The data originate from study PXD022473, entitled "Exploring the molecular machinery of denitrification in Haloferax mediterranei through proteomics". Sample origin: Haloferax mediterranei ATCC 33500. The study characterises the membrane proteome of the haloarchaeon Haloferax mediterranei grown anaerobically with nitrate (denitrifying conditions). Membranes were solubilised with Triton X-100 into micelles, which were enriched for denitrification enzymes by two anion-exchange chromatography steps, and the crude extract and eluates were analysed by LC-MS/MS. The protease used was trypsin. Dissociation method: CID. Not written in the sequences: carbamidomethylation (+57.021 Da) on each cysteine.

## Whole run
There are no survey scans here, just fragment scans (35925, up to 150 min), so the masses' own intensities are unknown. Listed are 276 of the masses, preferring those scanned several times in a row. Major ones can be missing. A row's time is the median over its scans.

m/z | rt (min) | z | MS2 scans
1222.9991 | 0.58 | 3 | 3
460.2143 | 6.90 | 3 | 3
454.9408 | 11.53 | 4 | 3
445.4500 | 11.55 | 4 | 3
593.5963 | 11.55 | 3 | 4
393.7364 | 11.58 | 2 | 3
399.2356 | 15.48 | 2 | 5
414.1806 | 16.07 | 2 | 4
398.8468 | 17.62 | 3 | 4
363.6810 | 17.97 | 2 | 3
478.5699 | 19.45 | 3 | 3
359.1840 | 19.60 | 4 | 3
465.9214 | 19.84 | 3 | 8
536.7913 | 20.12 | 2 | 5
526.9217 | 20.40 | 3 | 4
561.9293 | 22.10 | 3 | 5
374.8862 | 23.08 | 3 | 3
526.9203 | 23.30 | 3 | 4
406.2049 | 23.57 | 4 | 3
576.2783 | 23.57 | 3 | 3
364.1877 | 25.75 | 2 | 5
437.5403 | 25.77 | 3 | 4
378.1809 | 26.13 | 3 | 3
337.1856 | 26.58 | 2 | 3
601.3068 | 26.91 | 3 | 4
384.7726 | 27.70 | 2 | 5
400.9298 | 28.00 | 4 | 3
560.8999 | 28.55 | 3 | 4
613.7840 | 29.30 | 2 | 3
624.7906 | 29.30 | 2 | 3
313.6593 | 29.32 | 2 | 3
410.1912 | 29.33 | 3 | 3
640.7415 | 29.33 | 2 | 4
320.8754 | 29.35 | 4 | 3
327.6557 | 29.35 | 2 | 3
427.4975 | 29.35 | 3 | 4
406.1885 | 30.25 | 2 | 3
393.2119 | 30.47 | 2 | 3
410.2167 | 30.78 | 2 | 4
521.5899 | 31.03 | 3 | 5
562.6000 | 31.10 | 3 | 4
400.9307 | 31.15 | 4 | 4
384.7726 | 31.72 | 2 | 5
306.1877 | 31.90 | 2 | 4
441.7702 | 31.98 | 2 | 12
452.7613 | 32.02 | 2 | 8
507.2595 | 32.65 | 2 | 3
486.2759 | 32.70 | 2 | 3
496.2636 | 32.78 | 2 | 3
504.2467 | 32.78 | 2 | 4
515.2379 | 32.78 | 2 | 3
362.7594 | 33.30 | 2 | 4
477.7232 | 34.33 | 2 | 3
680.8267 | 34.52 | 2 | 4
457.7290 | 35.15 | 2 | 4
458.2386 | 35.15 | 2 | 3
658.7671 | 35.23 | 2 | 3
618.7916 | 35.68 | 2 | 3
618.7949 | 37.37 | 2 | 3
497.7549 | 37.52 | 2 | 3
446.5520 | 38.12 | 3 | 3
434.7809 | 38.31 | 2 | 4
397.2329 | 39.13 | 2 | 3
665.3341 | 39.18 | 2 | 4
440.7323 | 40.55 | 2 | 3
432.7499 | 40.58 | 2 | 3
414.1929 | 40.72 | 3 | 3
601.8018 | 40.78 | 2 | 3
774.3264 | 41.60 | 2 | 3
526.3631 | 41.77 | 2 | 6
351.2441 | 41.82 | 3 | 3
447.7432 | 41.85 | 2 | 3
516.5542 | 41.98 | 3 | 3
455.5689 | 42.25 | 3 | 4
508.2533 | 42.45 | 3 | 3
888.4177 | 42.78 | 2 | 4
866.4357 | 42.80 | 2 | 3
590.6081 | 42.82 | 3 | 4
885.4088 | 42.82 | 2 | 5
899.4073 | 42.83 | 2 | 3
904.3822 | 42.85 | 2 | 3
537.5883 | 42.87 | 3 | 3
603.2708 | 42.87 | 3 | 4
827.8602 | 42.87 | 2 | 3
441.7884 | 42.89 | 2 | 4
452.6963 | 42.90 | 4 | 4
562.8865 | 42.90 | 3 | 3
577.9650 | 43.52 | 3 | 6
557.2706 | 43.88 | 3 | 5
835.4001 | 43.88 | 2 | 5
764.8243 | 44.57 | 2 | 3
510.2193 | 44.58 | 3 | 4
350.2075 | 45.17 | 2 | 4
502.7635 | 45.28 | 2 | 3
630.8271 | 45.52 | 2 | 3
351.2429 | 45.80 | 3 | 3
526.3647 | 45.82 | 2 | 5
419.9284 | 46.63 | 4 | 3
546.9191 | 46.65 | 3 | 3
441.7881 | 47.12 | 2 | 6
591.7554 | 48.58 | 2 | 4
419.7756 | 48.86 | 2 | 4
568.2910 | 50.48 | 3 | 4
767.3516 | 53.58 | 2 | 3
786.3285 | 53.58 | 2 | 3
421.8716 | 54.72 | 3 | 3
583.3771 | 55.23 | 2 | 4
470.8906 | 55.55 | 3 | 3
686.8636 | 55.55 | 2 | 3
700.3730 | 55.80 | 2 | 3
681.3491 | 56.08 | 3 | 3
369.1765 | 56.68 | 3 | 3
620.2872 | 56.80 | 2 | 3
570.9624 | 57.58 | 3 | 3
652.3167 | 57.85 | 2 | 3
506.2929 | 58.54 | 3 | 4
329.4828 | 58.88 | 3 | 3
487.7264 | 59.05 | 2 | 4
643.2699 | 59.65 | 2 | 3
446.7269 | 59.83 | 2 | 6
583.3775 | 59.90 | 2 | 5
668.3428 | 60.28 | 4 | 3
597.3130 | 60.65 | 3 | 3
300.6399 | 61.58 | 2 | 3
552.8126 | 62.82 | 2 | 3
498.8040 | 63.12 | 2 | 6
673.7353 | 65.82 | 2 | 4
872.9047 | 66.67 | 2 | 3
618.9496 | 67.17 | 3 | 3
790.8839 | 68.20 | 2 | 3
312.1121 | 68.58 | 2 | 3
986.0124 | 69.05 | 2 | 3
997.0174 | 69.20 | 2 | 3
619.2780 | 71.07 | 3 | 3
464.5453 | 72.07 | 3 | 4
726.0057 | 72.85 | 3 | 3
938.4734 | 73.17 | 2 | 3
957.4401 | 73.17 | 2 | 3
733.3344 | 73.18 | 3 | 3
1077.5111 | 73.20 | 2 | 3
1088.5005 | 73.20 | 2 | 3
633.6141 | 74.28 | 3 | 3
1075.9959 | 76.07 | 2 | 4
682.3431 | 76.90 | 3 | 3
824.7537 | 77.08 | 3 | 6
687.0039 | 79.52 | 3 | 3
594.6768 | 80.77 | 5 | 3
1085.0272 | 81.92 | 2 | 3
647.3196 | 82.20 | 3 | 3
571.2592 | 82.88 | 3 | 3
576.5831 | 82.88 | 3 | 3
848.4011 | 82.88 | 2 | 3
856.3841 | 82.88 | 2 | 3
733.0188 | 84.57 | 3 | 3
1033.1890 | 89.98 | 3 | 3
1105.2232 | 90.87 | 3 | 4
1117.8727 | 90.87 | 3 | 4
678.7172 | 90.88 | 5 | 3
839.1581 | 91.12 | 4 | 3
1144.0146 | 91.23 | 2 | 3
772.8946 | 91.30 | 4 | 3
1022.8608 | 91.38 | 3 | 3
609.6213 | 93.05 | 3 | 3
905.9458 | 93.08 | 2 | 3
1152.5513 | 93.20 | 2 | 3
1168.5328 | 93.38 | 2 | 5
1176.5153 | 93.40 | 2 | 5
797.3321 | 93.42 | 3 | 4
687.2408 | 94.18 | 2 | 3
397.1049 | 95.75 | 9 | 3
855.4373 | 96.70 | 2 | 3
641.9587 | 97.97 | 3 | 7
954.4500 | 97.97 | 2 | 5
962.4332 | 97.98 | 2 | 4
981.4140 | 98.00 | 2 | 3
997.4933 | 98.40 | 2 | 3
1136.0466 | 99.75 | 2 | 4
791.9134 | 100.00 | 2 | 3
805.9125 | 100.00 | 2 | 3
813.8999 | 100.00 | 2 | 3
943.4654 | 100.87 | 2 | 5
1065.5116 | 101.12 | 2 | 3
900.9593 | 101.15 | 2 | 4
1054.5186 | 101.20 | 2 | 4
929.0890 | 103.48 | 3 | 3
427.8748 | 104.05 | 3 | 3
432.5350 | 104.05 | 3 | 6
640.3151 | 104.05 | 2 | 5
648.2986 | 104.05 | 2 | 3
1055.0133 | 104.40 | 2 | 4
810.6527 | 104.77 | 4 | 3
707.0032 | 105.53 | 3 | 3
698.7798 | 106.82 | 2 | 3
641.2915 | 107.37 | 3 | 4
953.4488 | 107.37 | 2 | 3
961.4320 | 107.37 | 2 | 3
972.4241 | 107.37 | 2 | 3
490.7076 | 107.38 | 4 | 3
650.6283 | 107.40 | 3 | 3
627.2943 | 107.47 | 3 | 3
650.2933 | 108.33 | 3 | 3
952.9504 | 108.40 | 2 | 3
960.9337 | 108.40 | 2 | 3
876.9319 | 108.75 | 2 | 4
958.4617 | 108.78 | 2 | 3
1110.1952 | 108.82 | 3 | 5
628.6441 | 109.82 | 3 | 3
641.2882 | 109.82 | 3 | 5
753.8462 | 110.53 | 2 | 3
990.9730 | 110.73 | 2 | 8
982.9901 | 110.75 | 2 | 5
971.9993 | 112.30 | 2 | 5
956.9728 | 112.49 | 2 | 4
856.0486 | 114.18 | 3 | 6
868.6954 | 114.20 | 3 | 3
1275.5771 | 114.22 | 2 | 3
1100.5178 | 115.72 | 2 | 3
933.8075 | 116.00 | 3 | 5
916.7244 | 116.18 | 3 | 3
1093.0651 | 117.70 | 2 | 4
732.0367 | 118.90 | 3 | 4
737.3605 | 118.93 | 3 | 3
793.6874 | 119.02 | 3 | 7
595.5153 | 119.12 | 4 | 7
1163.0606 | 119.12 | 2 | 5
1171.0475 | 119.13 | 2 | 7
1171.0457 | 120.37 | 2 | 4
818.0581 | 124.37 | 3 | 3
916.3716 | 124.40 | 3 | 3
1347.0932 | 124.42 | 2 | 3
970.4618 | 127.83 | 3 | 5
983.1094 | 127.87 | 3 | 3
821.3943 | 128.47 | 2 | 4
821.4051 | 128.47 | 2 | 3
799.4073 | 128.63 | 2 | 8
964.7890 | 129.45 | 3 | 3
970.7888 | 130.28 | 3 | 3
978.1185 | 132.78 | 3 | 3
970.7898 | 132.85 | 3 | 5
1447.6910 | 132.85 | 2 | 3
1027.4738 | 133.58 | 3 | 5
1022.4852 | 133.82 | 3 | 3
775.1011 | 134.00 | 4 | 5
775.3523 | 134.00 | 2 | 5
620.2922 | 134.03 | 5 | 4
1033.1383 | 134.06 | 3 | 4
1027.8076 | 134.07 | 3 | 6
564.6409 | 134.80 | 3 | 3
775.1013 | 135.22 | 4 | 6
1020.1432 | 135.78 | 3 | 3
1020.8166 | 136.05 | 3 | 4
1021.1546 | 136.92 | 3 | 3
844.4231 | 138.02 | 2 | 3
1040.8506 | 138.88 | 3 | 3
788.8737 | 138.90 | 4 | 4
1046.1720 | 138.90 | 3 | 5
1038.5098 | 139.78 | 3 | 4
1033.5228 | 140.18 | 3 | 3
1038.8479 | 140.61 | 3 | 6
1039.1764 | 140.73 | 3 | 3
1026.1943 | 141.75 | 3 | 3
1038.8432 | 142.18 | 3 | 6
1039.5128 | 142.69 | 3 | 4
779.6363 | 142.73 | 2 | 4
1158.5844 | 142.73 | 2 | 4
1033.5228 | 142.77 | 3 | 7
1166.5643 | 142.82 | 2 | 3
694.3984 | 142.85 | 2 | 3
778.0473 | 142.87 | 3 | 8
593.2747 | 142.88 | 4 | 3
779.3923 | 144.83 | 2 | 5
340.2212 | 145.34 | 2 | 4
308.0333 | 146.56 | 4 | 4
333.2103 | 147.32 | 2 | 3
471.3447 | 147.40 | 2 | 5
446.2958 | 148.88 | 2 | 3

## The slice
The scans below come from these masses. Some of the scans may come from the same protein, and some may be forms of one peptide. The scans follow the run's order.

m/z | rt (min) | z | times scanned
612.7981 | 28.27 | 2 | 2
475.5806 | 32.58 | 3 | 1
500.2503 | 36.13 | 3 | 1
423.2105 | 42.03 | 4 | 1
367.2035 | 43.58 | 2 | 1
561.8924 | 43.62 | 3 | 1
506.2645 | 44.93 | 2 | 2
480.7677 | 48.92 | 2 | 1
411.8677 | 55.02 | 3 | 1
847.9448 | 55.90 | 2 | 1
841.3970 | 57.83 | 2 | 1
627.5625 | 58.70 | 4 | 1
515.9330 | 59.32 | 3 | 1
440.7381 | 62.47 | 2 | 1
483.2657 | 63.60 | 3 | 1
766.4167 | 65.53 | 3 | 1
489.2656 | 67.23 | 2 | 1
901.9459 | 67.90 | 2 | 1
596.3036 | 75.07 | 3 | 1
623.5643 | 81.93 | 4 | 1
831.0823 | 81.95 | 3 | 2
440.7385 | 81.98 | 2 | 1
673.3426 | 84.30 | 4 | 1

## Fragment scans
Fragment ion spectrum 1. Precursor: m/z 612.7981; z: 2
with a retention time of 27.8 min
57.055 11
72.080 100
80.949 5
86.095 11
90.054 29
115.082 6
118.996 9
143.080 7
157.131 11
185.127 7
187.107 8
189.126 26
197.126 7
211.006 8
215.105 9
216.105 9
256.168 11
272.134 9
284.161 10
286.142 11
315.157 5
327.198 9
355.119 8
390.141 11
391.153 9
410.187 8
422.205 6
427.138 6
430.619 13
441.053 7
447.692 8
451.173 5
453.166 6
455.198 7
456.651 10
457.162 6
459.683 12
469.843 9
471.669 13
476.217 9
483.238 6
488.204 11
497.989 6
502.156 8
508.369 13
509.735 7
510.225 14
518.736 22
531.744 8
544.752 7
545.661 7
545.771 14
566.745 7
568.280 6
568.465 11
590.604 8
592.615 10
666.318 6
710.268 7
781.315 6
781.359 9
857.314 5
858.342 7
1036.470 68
Potential peptides:
1. AAIAAHEEGADVA (confidence 30%)
Protein: succinate dehydrogenase (sdhA, I3R8D5), if the peptide is right
Marked peaks: 90.054 y1 | 189.126 y2 | 143.080 b2 | 256.168 b3 | 327.198 b4 | 1036.470 b11 | 518.736 b11^2+ | 568.280 b12^2+ | 286.142 y3-18 | 476.217 y10-18^2+ | 509.735 b11-18^2+ | 185.127 int(AI) | 72.080 V immonium | 86.095 L/I immonium

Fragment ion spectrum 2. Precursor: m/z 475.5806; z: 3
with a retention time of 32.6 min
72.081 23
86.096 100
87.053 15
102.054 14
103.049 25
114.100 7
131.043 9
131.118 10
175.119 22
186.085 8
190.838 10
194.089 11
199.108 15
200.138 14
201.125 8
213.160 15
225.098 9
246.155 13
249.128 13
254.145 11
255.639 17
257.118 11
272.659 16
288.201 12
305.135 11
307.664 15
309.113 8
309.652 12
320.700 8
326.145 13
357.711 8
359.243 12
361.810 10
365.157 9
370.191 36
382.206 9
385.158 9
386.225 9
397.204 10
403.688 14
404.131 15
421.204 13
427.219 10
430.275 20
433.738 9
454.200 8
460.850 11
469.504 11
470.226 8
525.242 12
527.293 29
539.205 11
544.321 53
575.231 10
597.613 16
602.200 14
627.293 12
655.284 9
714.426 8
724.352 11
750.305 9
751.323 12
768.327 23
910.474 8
Potential peptides:
1. SHTGAAEGGINAALR (confidence 99%)
Protein: succinate dehydrogenase (sdhA, I3R8D5)
Marked peaks: 175.119 y1 | 288.201 y2 | 359.243 y3 | 430.275 y4 | 544.321 y5 | 272.659 y5^2+ | 714.426 y7 | 357.711 y7^2+ | 386.225 y8^2+ | 225.098 b2 | 326.145 b3 | 454.200 b5 | 525.242 b6 | 768.327 b9 | 527.293 y5-17 | 365.157 b4-18 | 750.305 b9-18 | 86.096 L/I immonium | 102.054 E immonium

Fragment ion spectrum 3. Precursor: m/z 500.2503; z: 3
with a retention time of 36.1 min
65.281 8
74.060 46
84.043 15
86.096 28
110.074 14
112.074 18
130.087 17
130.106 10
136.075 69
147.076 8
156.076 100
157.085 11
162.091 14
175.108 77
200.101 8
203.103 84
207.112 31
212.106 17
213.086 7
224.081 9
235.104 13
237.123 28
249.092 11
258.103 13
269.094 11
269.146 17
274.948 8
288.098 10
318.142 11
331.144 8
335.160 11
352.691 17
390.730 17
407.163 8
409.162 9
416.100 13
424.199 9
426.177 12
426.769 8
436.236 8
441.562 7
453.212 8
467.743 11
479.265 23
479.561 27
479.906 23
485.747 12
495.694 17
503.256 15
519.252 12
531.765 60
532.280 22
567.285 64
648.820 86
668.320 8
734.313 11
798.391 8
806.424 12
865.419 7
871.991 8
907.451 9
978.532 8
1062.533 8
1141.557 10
Potential peptides:
1. TTYAGAETGHQLLH (confidence 99%)
Protein: succinate dehydrogenase (sdhA, I3R8D5)
Marked peaks: 156.076 y1 | 352.691 y6^2+ | 467.743 y8^2+ | 503.256 y9^2+ | 1062.533 y10 | 531.765 y10^2+ | 567.285 y11^2+ | 648.820 y12^2+ | 203.103 b2 | 74.060 a1 | 175.108 a2 | 200.101 int(AGA) | 207.112 int(YA-28) | 235.104 int(YA) | 84.043 E-18 immonium | 86.096 L/I immonium | 110.074 H immonium | 136.075 Y immonium

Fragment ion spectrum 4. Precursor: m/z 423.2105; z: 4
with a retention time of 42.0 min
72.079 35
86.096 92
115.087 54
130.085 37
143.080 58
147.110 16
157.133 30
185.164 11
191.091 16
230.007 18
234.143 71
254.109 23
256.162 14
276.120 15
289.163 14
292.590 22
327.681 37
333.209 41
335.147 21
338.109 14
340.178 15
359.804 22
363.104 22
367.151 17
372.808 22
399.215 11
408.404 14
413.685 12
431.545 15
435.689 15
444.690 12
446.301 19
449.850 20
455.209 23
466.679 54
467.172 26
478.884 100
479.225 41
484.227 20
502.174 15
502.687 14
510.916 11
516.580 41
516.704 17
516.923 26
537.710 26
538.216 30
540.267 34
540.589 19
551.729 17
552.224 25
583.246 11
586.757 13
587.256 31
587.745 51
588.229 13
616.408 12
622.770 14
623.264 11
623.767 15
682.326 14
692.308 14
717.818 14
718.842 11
Potential peptides:
1. AAIAAHEEGADVAIVSK + a potassium ion in place of a proton (+37.956 Da) (site open) (confidence 90%)
Protein: succinate dehydrogenase (sdhA, I3R8D5)
Marked peaks: 147.110 y1 | 234.143 y2 | 333.209 y3 | 446.301 y4 | 616.408 y6 | 682.326 y13^2+ | 455.209 y13^3+ | 717.818 y14^2+ | 478.884 y14^3+ | 516.580 y15^3+ | 540.267 y16^3+ | 143.080 b2 | 256.162 b3 | 444.690 b9^2+ | 537.710 b11^2+ | 587.256 b12^2+ | 622.770 b13^2+ | 130.085 y1-17 | 115.087 a2 | 72.079 V immonium | 86.096 L/I immonium | 538.216 b11^2+ 13C

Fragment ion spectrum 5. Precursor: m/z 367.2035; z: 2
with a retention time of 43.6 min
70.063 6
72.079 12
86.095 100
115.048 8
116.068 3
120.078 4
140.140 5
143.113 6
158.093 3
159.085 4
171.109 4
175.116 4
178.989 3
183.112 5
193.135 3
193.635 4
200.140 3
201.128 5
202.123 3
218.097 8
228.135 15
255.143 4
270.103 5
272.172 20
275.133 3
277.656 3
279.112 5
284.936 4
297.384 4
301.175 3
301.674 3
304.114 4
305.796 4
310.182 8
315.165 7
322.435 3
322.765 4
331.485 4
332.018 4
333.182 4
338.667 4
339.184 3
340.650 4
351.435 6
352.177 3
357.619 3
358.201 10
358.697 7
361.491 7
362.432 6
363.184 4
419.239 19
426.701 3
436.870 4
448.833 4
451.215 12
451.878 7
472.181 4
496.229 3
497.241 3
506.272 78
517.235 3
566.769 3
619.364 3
Potential peptides:
1. GGLSFPR (confidence 95%)
Protein: succinate dehydrogenase (sdhA, I3R8D5)
Marked peaks: 175.116 y1 | 272.172 y2 | 419.239 y3 | 506.272 y4 | 619.364 y5 | 310.182 y5^2+ | 115.048 b2 | 228.135 b3 | 315.165 b4 | 158.093 y1-17 | 255.143 y2-17 | 301.175 y5-18^2+ | 301.674 y5-17^2+ | 200.140 a3 | 358.201 precursor-18^2+ | 70.063 P immonium | 86.095 L/I immonium | 120.078 F immonium

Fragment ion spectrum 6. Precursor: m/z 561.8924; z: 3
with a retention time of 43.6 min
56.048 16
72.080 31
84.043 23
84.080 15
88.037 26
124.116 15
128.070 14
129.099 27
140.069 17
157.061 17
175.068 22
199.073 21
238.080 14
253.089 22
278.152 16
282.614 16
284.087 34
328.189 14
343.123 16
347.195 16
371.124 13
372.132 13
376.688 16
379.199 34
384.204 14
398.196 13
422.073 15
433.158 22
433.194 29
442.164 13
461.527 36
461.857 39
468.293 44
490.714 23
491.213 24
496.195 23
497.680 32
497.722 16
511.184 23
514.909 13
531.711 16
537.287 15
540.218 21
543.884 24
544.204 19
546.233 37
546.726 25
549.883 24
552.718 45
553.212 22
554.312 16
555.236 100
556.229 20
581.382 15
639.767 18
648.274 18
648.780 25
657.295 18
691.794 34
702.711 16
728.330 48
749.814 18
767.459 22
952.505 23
Potential peptides:
1. EGDSWEDHAYDTMK (confidence 99%)
Protein: succinate dehydrogenase (sdhA, I3R8D5)
Marked peaks: 278.152 y2 | 379.199 y3 | 657.295 y5 | 728.330 y6 | 433.194 y7^2+ | 490.714 y8^2+ | 555.236 y9^2+ | 648.274 y10^2+ | 691.794 y11^2+ | 461.527 y11^3+ | 546.233 y9-18^2+ | 546.726 y9-17^2+ | 639.767 y10-17^2+ | 284.087 b3-18 | 371.124 b4-18 | 511.184 int(YDTM) | 84.080 K-17 immonium | 461.857 y11^3+ 13C | 491.213 y8^2+ 13C | 648.780 y10^2+ 13C

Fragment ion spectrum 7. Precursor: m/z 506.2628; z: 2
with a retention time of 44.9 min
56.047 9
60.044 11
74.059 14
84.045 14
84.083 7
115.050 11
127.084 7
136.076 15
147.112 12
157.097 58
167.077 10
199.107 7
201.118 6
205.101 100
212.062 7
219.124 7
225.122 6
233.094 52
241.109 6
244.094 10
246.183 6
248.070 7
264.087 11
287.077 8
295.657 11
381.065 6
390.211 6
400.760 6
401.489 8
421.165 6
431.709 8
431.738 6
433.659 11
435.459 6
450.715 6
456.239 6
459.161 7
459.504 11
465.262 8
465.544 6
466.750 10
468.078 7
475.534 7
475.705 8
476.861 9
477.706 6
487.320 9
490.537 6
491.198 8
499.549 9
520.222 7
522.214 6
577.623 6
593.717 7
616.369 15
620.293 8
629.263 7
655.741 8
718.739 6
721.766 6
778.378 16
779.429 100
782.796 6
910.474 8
Potential peptides:
1. TMYEQLVK (confidence 99%)
Protein: succinate dehydrogenase (sdhA, I3R8D5)
Marked peaks: 147.112 y1 | 246.183 y2 | 487.320 y4 | 616.369 y5 | 779.429 y6 | 390.211 y6^2+ | 910.474 y7 | 233.094 b2 | 74.059 a1 | 205.101 a2 | 84.045 E-18 immonium | 136.076 Y immonium

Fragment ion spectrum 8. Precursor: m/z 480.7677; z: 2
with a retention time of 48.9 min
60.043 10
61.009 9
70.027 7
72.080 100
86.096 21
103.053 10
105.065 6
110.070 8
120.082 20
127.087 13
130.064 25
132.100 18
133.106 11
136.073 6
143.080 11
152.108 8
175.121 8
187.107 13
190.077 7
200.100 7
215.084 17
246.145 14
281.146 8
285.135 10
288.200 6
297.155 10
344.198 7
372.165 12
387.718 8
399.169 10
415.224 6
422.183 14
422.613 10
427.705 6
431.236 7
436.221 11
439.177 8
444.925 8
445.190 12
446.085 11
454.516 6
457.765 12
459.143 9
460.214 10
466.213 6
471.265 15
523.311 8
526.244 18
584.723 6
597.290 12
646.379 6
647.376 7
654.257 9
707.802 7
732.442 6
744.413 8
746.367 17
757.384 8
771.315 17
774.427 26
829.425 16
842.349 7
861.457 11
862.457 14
Potential peptides:
1. VSQRPFGGL (confidence 98%)
Protein: succinate dehydrogenase (sdhA, I3R8D5)
Marked peaks: 132.100 y1 | 246.145 y3 | 646.379 y6 | 774.427 y7 | 387.718 y7^2+ | 861.457 y8 | 431.236 y8^2+ | 187.107 b2 | 471.265 b4 | 829.425 b8 | 415.224 b8^2+ | 757.384 y7-17 | 297.155 b3-18 | 72.080 V immonium | 86.096 L/I immonium | 120.082 F immonium

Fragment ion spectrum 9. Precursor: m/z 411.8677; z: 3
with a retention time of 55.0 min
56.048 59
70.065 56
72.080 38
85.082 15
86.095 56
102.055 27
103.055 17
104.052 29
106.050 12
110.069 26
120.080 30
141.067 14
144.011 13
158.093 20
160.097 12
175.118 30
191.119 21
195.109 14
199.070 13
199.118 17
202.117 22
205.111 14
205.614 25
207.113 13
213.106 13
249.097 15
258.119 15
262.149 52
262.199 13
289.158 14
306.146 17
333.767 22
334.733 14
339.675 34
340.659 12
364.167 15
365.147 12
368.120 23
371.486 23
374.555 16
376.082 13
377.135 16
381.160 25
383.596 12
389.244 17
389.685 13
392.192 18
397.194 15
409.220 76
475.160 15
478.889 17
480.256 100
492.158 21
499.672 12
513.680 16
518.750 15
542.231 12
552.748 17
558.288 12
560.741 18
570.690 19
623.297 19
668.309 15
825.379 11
Potential peptides:
1. LEHWGMAFSR (confidence 99%)
Protein: succinate dehydrogenase (sdhA, I3R8D5)
Marked peaks: 175.118 y1 | 262.149 y2 | 409.220 y3 | 205.111 y3^2+ | 480.256 y4 | 668.309 y6 | 623.297 b5 | 825.379 b7 | 158.093 y1-17 | 392.192 y3-17 | 306.146 int(AFS) | 86.095 L/I immonium | 102.055 E immonium | 104.052 M immonium | 110.069 H immonium | 120.080 F immonium

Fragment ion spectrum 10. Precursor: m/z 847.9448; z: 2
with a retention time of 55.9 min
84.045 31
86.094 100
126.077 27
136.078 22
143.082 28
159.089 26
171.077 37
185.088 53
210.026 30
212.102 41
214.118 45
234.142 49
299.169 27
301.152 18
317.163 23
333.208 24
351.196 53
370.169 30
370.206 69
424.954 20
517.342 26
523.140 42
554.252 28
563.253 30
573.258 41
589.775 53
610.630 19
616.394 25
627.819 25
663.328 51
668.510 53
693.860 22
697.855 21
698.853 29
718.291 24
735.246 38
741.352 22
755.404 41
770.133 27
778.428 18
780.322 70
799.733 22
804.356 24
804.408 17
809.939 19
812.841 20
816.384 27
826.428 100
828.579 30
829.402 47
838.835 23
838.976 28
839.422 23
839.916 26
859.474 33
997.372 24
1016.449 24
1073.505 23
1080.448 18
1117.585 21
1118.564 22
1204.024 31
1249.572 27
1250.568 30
Compared with scan 4, this peptide measures about 5.06 Da heavier. Shared peaks include that scan's y2, y3 and y6. Moved by the same mass, divided by the ion's charge: that scan's b12^2+ to 589.775.
Potential peptides:
1. (carb)-AAIAAHEEGADVAIVSK (confidence 80%)
Protein: succinate dehydrogenase (sdhA, I3R8D5), if the peptide is right
Marked peaks: 234.142 y2 | 333.208 y3 | 517.342 y5 | 616.394 y6 | 859.474 y9 | 1117.585 y11 | 627.819 y12^2+ | 663.328 y13^2+ | 698.853 y14^2+ | 755.404 y15^2+ | 299.169 b3 | 370.206 b4 | 589.775 b12^2+ | 1249.572 b13 | 839.422 precursor-17^2+ | 84.045 E-18 immonium | 86.094 L/I immonium | 1250.568 b13 13C

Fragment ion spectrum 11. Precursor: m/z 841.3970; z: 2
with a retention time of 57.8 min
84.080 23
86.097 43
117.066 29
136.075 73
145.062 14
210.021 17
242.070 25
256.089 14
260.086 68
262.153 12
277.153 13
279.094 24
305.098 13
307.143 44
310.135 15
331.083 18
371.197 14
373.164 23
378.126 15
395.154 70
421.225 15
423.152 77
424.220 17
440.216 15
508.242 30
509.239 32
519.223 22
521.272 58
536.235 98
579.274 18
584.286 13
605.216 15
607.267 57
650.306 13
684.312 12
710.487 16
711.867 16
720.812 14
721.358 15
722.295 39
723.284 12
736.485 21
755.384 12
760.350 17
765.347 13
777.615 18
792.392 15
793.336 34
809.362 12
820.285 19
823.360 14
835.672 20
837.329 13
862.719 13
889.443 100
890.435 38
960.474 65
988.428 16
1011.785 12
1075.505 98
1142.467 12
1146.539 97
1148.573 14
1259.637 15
Potential peptides:
1. GSDYLADAPAAETLCK (confidence 99%)
Protein: succinate dehydrogenase (sdhA, I3R8D5)
Marked peaks: 307.143 y2 | 521.272 y4 | 650.306 y5 | 721.358 y6 | 792.392 y7 | 889.443 y8 | 960.474 y9 | 1075.505 y10 | 1146.539 y11 | 1259.637 y12 | 145.062 b2 | 260.086 b3 | 423.152 b4 | 536.235 b5 | 607.267 b6 | 722.295 b7 | 793.336 b8 | 760.350 y14-18^2+ | 117.066 a2 | 395.154 a4 | 508.242 a5 | 579.274 a6 | 277.153 int(YL) | 279.094 int(DY) | 84.080 K-17 immonium | 86.097 L/I immonium | 136.075 Y immonium

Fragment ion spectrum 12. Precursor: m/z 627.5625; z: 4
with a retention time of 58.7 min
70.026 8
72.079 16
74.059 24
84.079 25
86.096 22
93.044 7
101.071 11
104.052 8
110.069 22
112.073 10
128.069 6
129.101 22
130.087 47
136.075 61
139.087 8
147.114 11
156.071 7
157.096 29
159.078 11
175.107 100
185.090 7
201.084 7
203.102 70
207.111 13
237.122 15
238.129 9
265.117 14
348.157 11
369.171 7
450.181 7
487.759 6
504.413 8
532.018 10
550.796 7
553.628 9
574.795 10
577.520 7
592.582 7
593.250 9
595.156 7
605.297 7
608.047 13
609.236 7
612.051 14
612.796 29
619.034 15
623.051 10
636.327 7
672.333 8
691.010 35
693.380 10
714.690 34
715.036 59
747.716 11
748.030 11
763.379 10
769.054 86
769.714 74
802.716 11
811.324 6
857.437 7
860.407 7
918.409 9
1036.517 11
Potential peptides:
1. TTYAGAETGHQLLHTM(ox)YEQLVK (confidence 90%)
Protein: succinate dehydrogenase (sdhA, I3R8D5)
Marked peaks: 147.114 y1 | 74.059 y1^2+ | 691.010 y18^3+ | 714.690 y19^3+ | 769.054 y20^3+ | 802.716 y21^3+ | 203.102 b2 | 672.333 b13^2+ | 129.101 y1-18 | 130.087 y1-17 | 185.090 b2-18 | 348.157 b3-18 | 175.107 a2 | 623.051 precursor-18^4+ | 201.084 int(AE) | 237.122 int(TY-28) | 265.117 int(TY) | 72.079 V immonium | 86.096 L/I immonium | 101.071 Q immonium | 104.052 M immonium | 110.069 H immonium | 136.075 Y immonium

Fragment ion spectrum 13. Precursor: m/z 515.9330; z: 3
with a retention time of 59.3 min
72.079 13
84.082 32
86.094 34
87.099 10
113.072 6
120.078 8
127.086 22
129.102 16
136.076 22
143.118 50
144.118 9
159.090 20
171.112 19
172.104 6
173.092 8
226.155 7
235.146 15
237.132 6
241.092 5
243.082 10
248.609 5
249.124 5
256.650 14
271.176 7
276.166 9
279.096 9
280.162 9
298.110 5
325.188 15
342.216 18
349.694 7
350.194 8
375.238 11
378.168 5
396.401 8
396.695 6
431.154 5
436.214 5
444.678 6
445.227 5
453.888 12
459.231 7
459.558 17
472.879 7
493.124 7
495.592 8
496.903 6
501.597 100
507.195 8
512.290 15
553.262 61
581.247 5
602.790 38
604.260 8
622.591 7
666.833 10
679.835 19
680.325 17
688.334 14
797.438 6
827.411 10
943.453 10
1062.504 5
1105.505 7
Potential peptides:
1. GIK(carb)VYDEWHVTR (confidence 90%)
Protein: succinate dehydrogenase (sdhA, I3R8D5)
Marked peaks: 276.166 y2 | 375.238 y3 | 512.290 y4 | 256.650 y4^2+ | 349.694 y5^2+ | 827.411 y6 | 1105.505 y8 | 553.262 y8^2+ | 602.790 y9^2+ | 688.334 y10^2+ | 459.231 y10^3+ | 171.112 b2 | 342.216 b3 | 679.835 y10-17^2+ | 325.188 b3-17 | 143.118 a2 | 237.132 int(HV) | 271.176 int(K(carb)V) | 279.096 int(YD) | 378.168 int(VYD) | 431.154 int(DEW) | 72.079 V immonium | 86.094 L/I immonium | 136.076 Y immonium | 159.090 W immonium

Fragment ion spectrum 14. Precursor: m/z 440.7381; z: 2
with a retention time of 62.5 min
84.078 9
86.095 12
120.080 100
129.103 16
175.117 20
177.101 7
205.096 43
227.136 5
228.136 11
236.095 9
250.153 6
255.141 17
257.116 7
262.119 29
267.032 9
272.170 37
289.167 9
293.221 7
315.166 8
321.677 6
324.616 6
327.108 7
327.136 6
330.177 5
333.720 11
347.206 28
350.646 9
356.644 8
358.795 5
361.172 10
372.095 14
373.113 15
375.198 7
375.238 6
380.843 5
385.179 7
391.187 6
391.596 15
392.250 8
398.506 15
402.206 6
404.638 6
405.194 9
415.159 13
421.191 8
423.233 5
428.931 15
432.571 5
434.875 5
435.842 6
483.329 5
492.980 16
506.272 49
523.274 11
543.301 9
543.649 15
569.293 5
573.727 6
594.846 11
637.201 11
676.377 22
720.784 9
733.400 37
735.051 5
Compared with scan 5, this peptide measures about 147.07 Da heavier. The peaks in common include scan 5's y1, y2 and y4. Moved by the same mass: that scan's b2 to 262.119 (b3 here), b3 to 375.198 (b4 here).
Potential peptides:
1. FGGLSFPR (confidence 98%)
Protein: succinate dehydrogenase (sdhA, I3R8D5)
Marked peaks: 175.117 y1 | 272.170 y2 | 506.272 y4 | 676.377 y6 | 733.400 y7 | 205.096 b2 | 262.119 b3 | 375.198 b4 | 255.141 y2-17 | 402.206 y3-17 | 330.177 y6-17^2+ | 177.101 a2 | 347.206 a4 | 315.166 int(GGLS) | 86.095 L/I immonium | 120.080 F immonium

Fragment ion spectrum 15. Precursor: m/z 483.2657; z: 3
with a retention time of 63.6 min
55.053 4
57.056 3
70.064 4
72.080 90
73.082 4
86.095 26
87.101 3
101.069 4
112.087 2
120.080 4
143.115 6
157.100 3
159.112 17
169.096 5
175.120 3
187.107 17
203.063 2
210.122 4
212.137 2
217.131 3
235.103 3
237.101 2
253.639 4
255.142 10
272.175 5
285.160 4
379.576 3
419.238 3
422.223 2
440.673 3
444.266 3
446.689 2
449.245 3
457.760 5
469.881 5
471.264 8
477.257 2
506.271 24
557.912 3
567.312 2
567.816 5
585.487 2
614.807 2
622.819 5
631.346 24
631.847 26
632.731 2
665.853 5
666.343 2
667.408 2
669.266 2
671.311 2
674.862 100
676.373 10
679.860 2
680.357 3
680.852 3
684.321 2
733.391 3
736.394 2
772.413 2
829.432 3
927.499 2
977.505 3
Compared with scan 8, the neutral mass is about 487.25 Da heavier. Recurring here: that scan's b2, b4 and b8. Shifted by that mass, divided by the ion's charge: scan 8's y3 to 733.391 (y7 here), y7^2+ to 631.346 (y11^2+ here), y8^2+ to 674.862 (y12^2+ here).
Potential peptides:
1. VSQRPFGGLSFPR (confidence 99%)
Protein: succinate dehydrogenase (sdhA, I3R8D5)
Marked peaks: 175.120 y1 | 272.175 y2 | 419.238 y3 | 210.122 y3^2+ | 506.271 y4 | 253.639 y4^2+ | 676.373 y6 | 733.391 y7 | 977.505 y9 | 567.312 y10^2+ | 631.346 y11^2+ | 674.862 y12^2+ | 187.107 b2 | 471.264 b4 | 772.413 b7 | 829.432 b8 | 255.142 y2-17 | 622.819 y11-17^2+ | 665.853 y12-18^2+ | 666.343 y12-17^2+ | 169.096 b2-18 | 159.112 a2 | 477.257 precursor-18^3+ | 70.064 P immonium | 72.080 V immonium | 86.095 L/I immonium | 112.087 R-17 immonium | 120.080 F immonium | 73.082 V immonium 13C | 631.847 y11^2+ 13C

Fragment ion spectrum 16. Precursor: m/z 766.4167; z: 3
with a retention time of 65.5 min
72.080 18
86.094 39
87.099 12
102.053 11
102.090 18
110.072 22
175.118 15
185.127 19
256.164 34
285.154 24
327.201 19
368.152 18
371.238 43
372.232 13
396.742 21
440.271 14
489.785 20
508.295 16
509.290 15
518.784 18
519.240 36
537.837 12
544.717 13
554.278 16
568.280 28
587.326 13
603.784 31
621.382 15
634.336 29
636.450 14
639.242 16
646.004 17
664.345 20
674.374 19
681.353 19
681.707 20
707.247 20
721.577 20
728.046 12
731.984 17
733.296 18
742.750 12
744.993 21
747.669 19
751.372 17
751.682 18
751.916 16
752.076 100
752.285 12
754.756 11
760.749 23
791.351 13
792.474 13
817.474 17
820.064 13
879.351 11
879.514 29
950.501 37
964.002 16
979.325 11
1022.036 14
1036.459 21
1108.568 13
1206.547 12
Potential peptides:
1. AAIAAHEEGADVAIVSK(carb)LHPVR (confidence 90%)
Protein: succinate dehydrogenase (sdhA, I3R8D5)
Marked peaks: 175.118 y1 | 371.238 y3 | 508.295 y4 | 621.382 y5 | 792.474 y6 | 396.742 y6^2+ | 879.514 y7 | 489.785 y8^2+ | 950.501 y17^2+ | 256.164 b3 | 327.201 b4 | 664.345 b7 | 1036.459 b11 | 568.280 b12^2+ | 603.784 b13^2+ | 964.002 b19^2+ | 760.749 precursor-17^3+ | 72.080 V immonium | 86.094 L/I immonium | 102.053 E immonium | 110.072 H immonium

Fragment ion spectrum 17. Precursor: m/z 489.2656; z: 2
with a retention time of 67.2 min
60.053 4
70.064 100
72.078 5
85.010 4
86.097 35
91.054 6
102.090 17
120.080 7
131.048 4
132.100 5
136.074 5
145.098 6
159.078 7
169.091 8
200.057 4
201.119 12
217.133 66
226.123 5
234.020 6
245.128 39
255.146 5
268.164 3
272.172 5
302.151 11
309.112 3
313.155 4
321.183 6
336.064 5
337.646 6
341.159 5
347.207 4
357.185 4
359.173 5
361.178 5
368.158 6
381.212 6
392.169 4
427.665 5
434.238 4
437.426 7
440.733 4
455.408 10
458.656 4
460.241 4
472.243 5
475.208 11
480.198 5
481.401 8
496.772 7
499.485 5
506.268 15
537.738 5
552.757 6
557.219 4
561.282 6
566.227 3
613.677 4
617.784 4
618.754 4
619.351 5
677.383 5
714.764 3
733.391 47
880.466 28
Relative to scan 14, the neutral mass is about 97.06 Da heavier. Shared peaks include that scan's y2, y4 and y7. Shifted by that mass: that scan's b2 to 302.151 (b3 here), b3 to 359.173 (b4 here).
Potential peptides:
1. PFGGLSFPR (confidence 98%)
Protein: succinate dehydrogenase (sdhA, I3R8D5)
Marked peaks: 272.172 y2 | 506.268 y4 | 619.351 y5 | 733.391 y7 | 880.466 y8 | 440.733 y8^2+ | 245.128 b2 | 302.151 b3 | 359.173 b4 | 255.146 y2-17 | 341.159 b4-18 | 217.133 a2 | 70.064 P immonium | 86.097 L/I immonium | 120.080 F immonium

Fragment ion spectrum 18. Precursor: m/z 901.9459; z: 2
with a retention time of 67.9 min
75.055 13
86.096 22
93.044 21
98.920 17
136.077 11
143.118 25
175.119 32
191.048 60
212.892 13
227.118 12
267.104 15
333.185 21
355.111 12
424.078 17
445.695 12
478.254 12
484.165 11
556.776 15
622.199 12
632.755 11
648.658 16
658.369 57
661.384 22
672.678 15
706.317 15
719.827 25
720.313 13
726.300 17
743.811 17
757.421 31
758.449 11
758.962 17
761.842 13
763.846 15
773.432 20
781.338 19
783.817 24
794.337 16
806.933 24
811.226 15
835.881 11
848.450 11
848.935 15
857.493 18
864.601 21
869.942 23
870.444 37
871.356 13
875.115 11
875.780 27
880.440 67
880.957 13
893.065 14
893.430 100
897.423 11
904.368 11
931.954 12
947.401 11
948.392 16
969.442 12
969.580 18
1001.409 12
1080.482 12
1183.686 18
Potential peptides:
1. (carb)-M(ox)YEHDVIVVGAGGAGLR (confidence 40%)
Protein: succinate dehydrogenase (sdhA, I3R8D5), if the peptide is right
Marked peaks: 175.119 y1 | 658.369 y8 | 757.421 y9 | 969.580 y11 | 1183.686 y13 | 806.933 y16^2+ | 191.048 b1 | 947.401 b7 | 893.430 precursor-17^2+ | 86.096 L/I immonium | 136.077 Y immonium

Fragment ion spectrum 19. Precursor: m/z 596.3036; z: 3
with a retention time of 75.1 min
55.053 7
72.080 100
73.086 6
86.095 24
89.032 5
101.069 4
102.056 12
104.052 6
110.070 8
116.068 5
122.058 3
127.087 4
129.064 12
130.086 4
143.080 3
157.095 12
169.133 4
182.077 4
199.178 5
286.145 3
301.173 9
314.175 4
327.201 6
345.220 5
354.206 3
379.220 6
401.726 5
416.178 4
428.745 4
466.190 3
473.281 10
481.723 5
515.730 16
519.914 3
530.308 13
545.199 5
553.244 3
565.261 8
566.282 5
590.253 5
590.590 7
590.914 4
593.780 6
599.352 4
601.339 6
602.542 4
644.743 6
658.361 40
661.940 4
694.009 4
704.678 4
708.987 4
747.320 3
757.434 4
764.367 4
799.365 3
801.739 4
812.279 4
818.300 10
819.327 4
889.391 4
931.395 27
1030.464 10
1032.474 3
Potential peptides:
1. (carb)-MYEHDVIVVGAGGAGLR (confidence 55%)
Protein: succinate dehydrogenase (sdhA, I3R8D5), if the peptide is right
Marked peaks: 345.220 y3 | 473.281 y5 | 530.308 y6 | 601.339 y7 | 301.173 y7^2+ | 658.361 y8 | 757.434 y9 | 379.220 y9^2+ | 428.745 y10^2+ | 818.300 b6 | 931.395 b7 | 1030.464 b8 | 515.730 b8^2+ | 565.261 b9^2+ | 593.780 b10^2+ | 129.064 int(GA) | 157.095 int(VG) | 327.201 int(VVGA) | 545.199 int(YEHD) | 72.080 V immonium | 86.095 L/I immonium | 102.056 E immonium | 104.052 M immonium | 110.070 H immonium

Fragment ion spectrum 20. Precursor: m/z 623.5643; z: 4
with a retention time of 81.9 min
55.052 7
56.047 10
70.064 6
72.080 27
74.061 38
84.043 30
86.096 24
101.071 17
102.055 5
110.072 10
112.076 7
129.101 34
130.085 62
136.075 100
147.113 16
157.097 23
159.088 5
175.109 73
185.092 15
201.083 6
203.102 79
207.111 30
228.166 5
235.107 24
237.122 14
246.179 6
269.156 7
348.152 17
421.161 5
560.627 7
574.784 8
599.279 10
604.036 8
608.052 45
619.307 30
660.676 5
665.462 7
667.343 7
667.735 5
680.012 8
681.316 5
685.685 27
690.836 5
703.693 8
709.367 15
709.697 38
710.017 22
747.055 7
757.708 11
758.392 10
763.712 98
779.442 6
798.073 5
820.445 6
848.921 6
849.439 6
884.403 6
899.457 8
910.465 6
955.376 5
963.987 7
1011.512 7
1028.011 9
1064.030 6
Relative to scan 12, this peptide measures about 15.99 Da lighter. The peaks in common include that scan's b2, y1 and y1^2+. Moved by the same mass, divided by the ion's charge: scan 12's y18^3+ to 685.685, y19^3+ to 709.367, y20^3+ to 763.712.
Potential peptides:
1. TTYAGAETGHQLLHTMYEQLVK (confidence 99%)
Protein: succinate dehydrogenase (sdhA, I3R8D5)
Marked peaks: 147.113 y1 | 74.061 y1^2+ | 246.179 y2 | 779.442 y6 | 910.465 y7 | 1011.512 y8 | 574.784 y9^2+ | 820.445 y13^2+ | 899.457 y15^2+ | 963.987 y16^2+ | 1028.011 y18^2+ | 685.685 y18^3+ | 709.367 y19^3+ | 763.712 y20^3+ | 203.102 b2 | 129.101 y1-18 | 130.085 y1-17 | 185.092 b2-18 | 348.152 b3-18 | 175.109 a2 | 619.307 precursor-17^4+ | 207.111 int(YA-28) | 235.107 int(YA) | 72.080 V immonium | 84.043 E-18 immonium | 86.096 L/I immonium | 101.071 Q immonium | 102.055 E immonium | 110.072 H immonium | 136.075 Y immonium

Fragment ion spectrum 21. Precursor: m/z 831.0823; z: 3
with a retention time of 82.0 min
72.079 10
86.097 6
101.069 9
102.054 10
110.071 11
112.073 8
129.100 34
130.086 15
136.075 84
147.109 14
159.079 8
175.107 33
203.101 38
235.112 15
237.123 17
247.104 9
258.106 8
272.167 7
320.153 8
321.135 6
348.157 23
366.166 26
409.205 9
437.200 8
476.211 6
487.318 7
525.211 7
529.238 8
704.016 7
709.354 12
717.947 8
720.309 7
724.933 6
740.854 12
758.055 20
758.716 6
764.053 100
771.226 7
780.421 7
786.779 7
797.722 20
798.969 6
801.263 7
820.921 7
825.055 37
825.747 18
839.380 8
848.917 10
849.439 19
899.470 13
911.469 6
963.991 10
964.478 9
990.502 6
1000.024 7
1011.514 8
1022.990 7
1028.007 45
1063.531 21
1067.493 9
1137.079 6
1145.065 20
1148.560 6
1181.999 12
The same neutral mass as scan 20, at another charge and at about the same time. Shared peaks include scan 20's b2, y1, y8, y15^2+, y16^2+, y18^2+ and y19^3+.
Potential peptides:
1. TTYAGAETGHQLLHTMYEQLVK (confidence 90%)
Protein: succinate dehydrogenase (sdhA, I3R8D5)
Marked peaks: 147.109 y1 | 487.318 y4 | 1011.514 y8 | 1148.560 y9 | 899.470 y15^2+ | 963.991 y16^2+ | 1028.007 y18^2+ | 1063.531 y19^2+ | 709.354 y19^3+ | 1145.065 y20^2+ | 203.101 b2 | 366.166 b3 | 437.200 b4 | 740.854 b14^2+ | 129.100 y1-18 | 130.086 y1-17 | 990.502 y17-18^2+ | 348.157 b3-18 | 476.211 b5-18 | 175.107 a2 | 409.205 a4 | 258.106 int(EQ) | 72.079 V immonium | 86.097 L/I immonium | 102.054 E immonium | 110.071 H immonium | 136.075 Y immonium

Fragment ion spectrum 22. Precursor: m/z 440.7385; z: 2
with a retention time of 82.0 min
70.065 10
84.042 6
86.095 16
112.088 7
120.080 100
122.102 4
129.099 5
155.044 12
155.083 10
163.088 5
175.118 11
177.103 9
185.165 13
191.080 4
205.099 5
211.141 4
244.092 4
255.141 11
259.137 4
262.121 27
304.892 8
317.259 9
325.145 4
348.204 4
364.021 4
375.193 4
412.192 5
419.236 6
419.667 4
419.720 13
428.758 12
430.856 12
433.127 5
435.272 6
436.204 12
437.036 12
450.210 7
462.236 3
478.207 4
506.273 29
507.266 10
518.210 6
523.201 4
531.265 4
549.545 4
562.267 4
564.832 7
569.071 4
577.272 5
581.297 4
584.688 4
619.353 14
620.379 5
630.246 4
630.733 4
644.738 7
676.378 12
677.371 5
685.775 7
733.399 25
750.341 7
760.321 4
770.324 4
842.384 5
Same precursor as scan 14, but 20 min later. The peaks in common include scan 14's b2, b3, y1, y4, y6 and y7.
Potential peptides:
1. FGGLSFPR (confidence 99%)
Protein: succinate dehydrogenase (sdhA, I3R8D5)
Marked peaks: 175.118 y1 | 419.236 y3 | 506.273 y4 | 619.353 y5 | 676.378 y6 | 733.399 y7 | 205.099 b2 | 262.121 b3 | 462.236 b5 | 255.141 y2-17 | 177.103 a2 | 70.065 P immonium | 86.095 L/I immonium | 112.088 R-17 immonium | 120.080 F immonium

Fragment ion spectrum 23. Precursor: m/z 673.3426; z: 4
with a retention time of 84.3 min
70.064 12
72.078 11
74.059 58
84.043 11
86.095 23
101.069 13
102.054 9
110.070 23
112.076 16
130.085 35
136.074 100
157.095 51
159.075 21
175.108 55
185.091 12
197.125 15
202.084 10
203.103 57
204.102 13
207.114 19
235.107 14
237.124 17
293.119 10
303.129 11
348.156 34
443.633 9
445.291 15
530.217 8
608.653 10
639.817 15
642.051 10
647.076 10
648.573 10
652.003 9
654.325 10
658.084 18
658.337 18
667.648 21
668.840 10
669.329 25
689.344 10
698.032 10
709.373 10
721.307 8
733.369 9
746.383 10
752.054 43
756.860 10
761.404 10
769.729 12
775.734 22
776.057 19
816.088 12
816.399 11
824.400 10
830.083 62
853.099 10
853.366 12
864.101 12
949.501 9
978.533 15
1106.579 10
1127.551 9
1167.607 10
Potential peptides:
1. TTYAGAETGHQLLHTMYEQLVK(carb)R (confidence 30%)
Protein: succinate dehydrogenase (sdhA, I3R8D5), if the peptide is right
Marked peaks: 445.291 y3 | 978.533 y7 | 709.373 y17^3+ | 752.054 y19^3+ | 775.734 y20^3+ | 830.083 y21^3+ | 203.103 b2 | 185.091 b2-18 | 348.156 b3-18 | 74.059 a1 | 175.108 a2 | 668.840 precursor-18^4+ | 207.114 int(YA-28) | 235.107 int(YA) | 72.078 V immonium | 86.095 L/I immonium | 102.054 E immonium | 110.070 H immonium | 136.074 Y immonium

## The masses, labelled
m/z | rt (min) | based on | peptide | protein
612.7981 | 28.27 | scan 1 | AAIAAHEEGADVA (only a guess) | sdhA, if the peptide is right
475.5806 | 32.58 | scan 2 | SHTGAAEGGINAALR | sdhA
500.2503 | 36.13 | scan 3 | TTYAGAETGHQLLH | sdhA
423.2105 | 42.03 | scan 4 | AAIAAHEEGADVAIVSK, carrying a potassium ion in place of a proton (+37.956 Da) at an undetermined site | sdhA
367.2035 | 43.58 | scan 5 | GGLSFPR | sdhA
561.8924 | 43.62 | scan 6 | EGDSWEDHAYDTMK | sdhA
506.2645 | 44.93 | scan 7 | TMYEQLVK | sdhA
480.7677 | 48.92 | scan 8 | VSQRPFGGL | sdhA
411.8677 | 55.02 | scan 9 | LEHWGMAFSR | sdhA
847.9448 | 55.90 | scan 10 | (carb)-AAIAAHEEGADVAIVSK (uncertain) | sdhA, if the peptide is right
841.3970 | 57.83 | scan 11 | GSDYLADAPAAETLCK | sdhA
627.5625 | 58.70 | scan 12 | TTYAGAETGHQLLHTM(ox)YEQLVK | sdhA
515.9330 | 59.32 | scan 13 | GIK(carb)VYDEWHVTR | sdhA
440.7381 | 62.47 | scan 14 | FGGLSFPR | sdhA
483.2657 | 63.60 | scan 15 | VSQRPFGGLSFPR | sdhA
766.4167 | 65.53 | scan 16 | AAIAAHEEGADVAIVSK(carb)LHPVR | sdhA
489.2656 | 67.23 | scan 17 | PFGGLSFPR | sdhA
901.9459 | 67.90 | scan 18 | (carb)-M(ox)YEHDVIVVGAGGAGLR (only a guess) | sdhA, if the peptide is right
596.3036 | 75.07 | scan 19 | (carb)-MYEHDVIVVGAGGAGLR (uncertain) | sdhA, if the peptide is right
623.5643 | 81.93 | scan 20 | TTYAGAETGHQLLHTMYEQLVK | sdhA
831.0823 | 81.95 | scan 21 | TTYAGAETGHQLLHTMYEQLVK | sdhA
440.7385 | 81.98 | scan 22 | FGGLSFPR | sdhA
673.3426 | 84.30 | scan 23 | TTYAGAETGHQLLHTMYEQLVK(carb)R (only a guess) | sdhA, if the peptide is right

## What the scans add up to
- Scans 2, 3, 4, 5, 6, 7, 8, 9, 11, 12, 13, 14, 15, 16, 17, 20, 21 and 22: 15 peptides of succinate dehydrogenase (sdhA, I3R8D5). These scans cover residues 18-84, 93-102, 108-142 and 144-155 of its 615 residues. Scans 1, 10, 18, 19 and 23 may belong here too.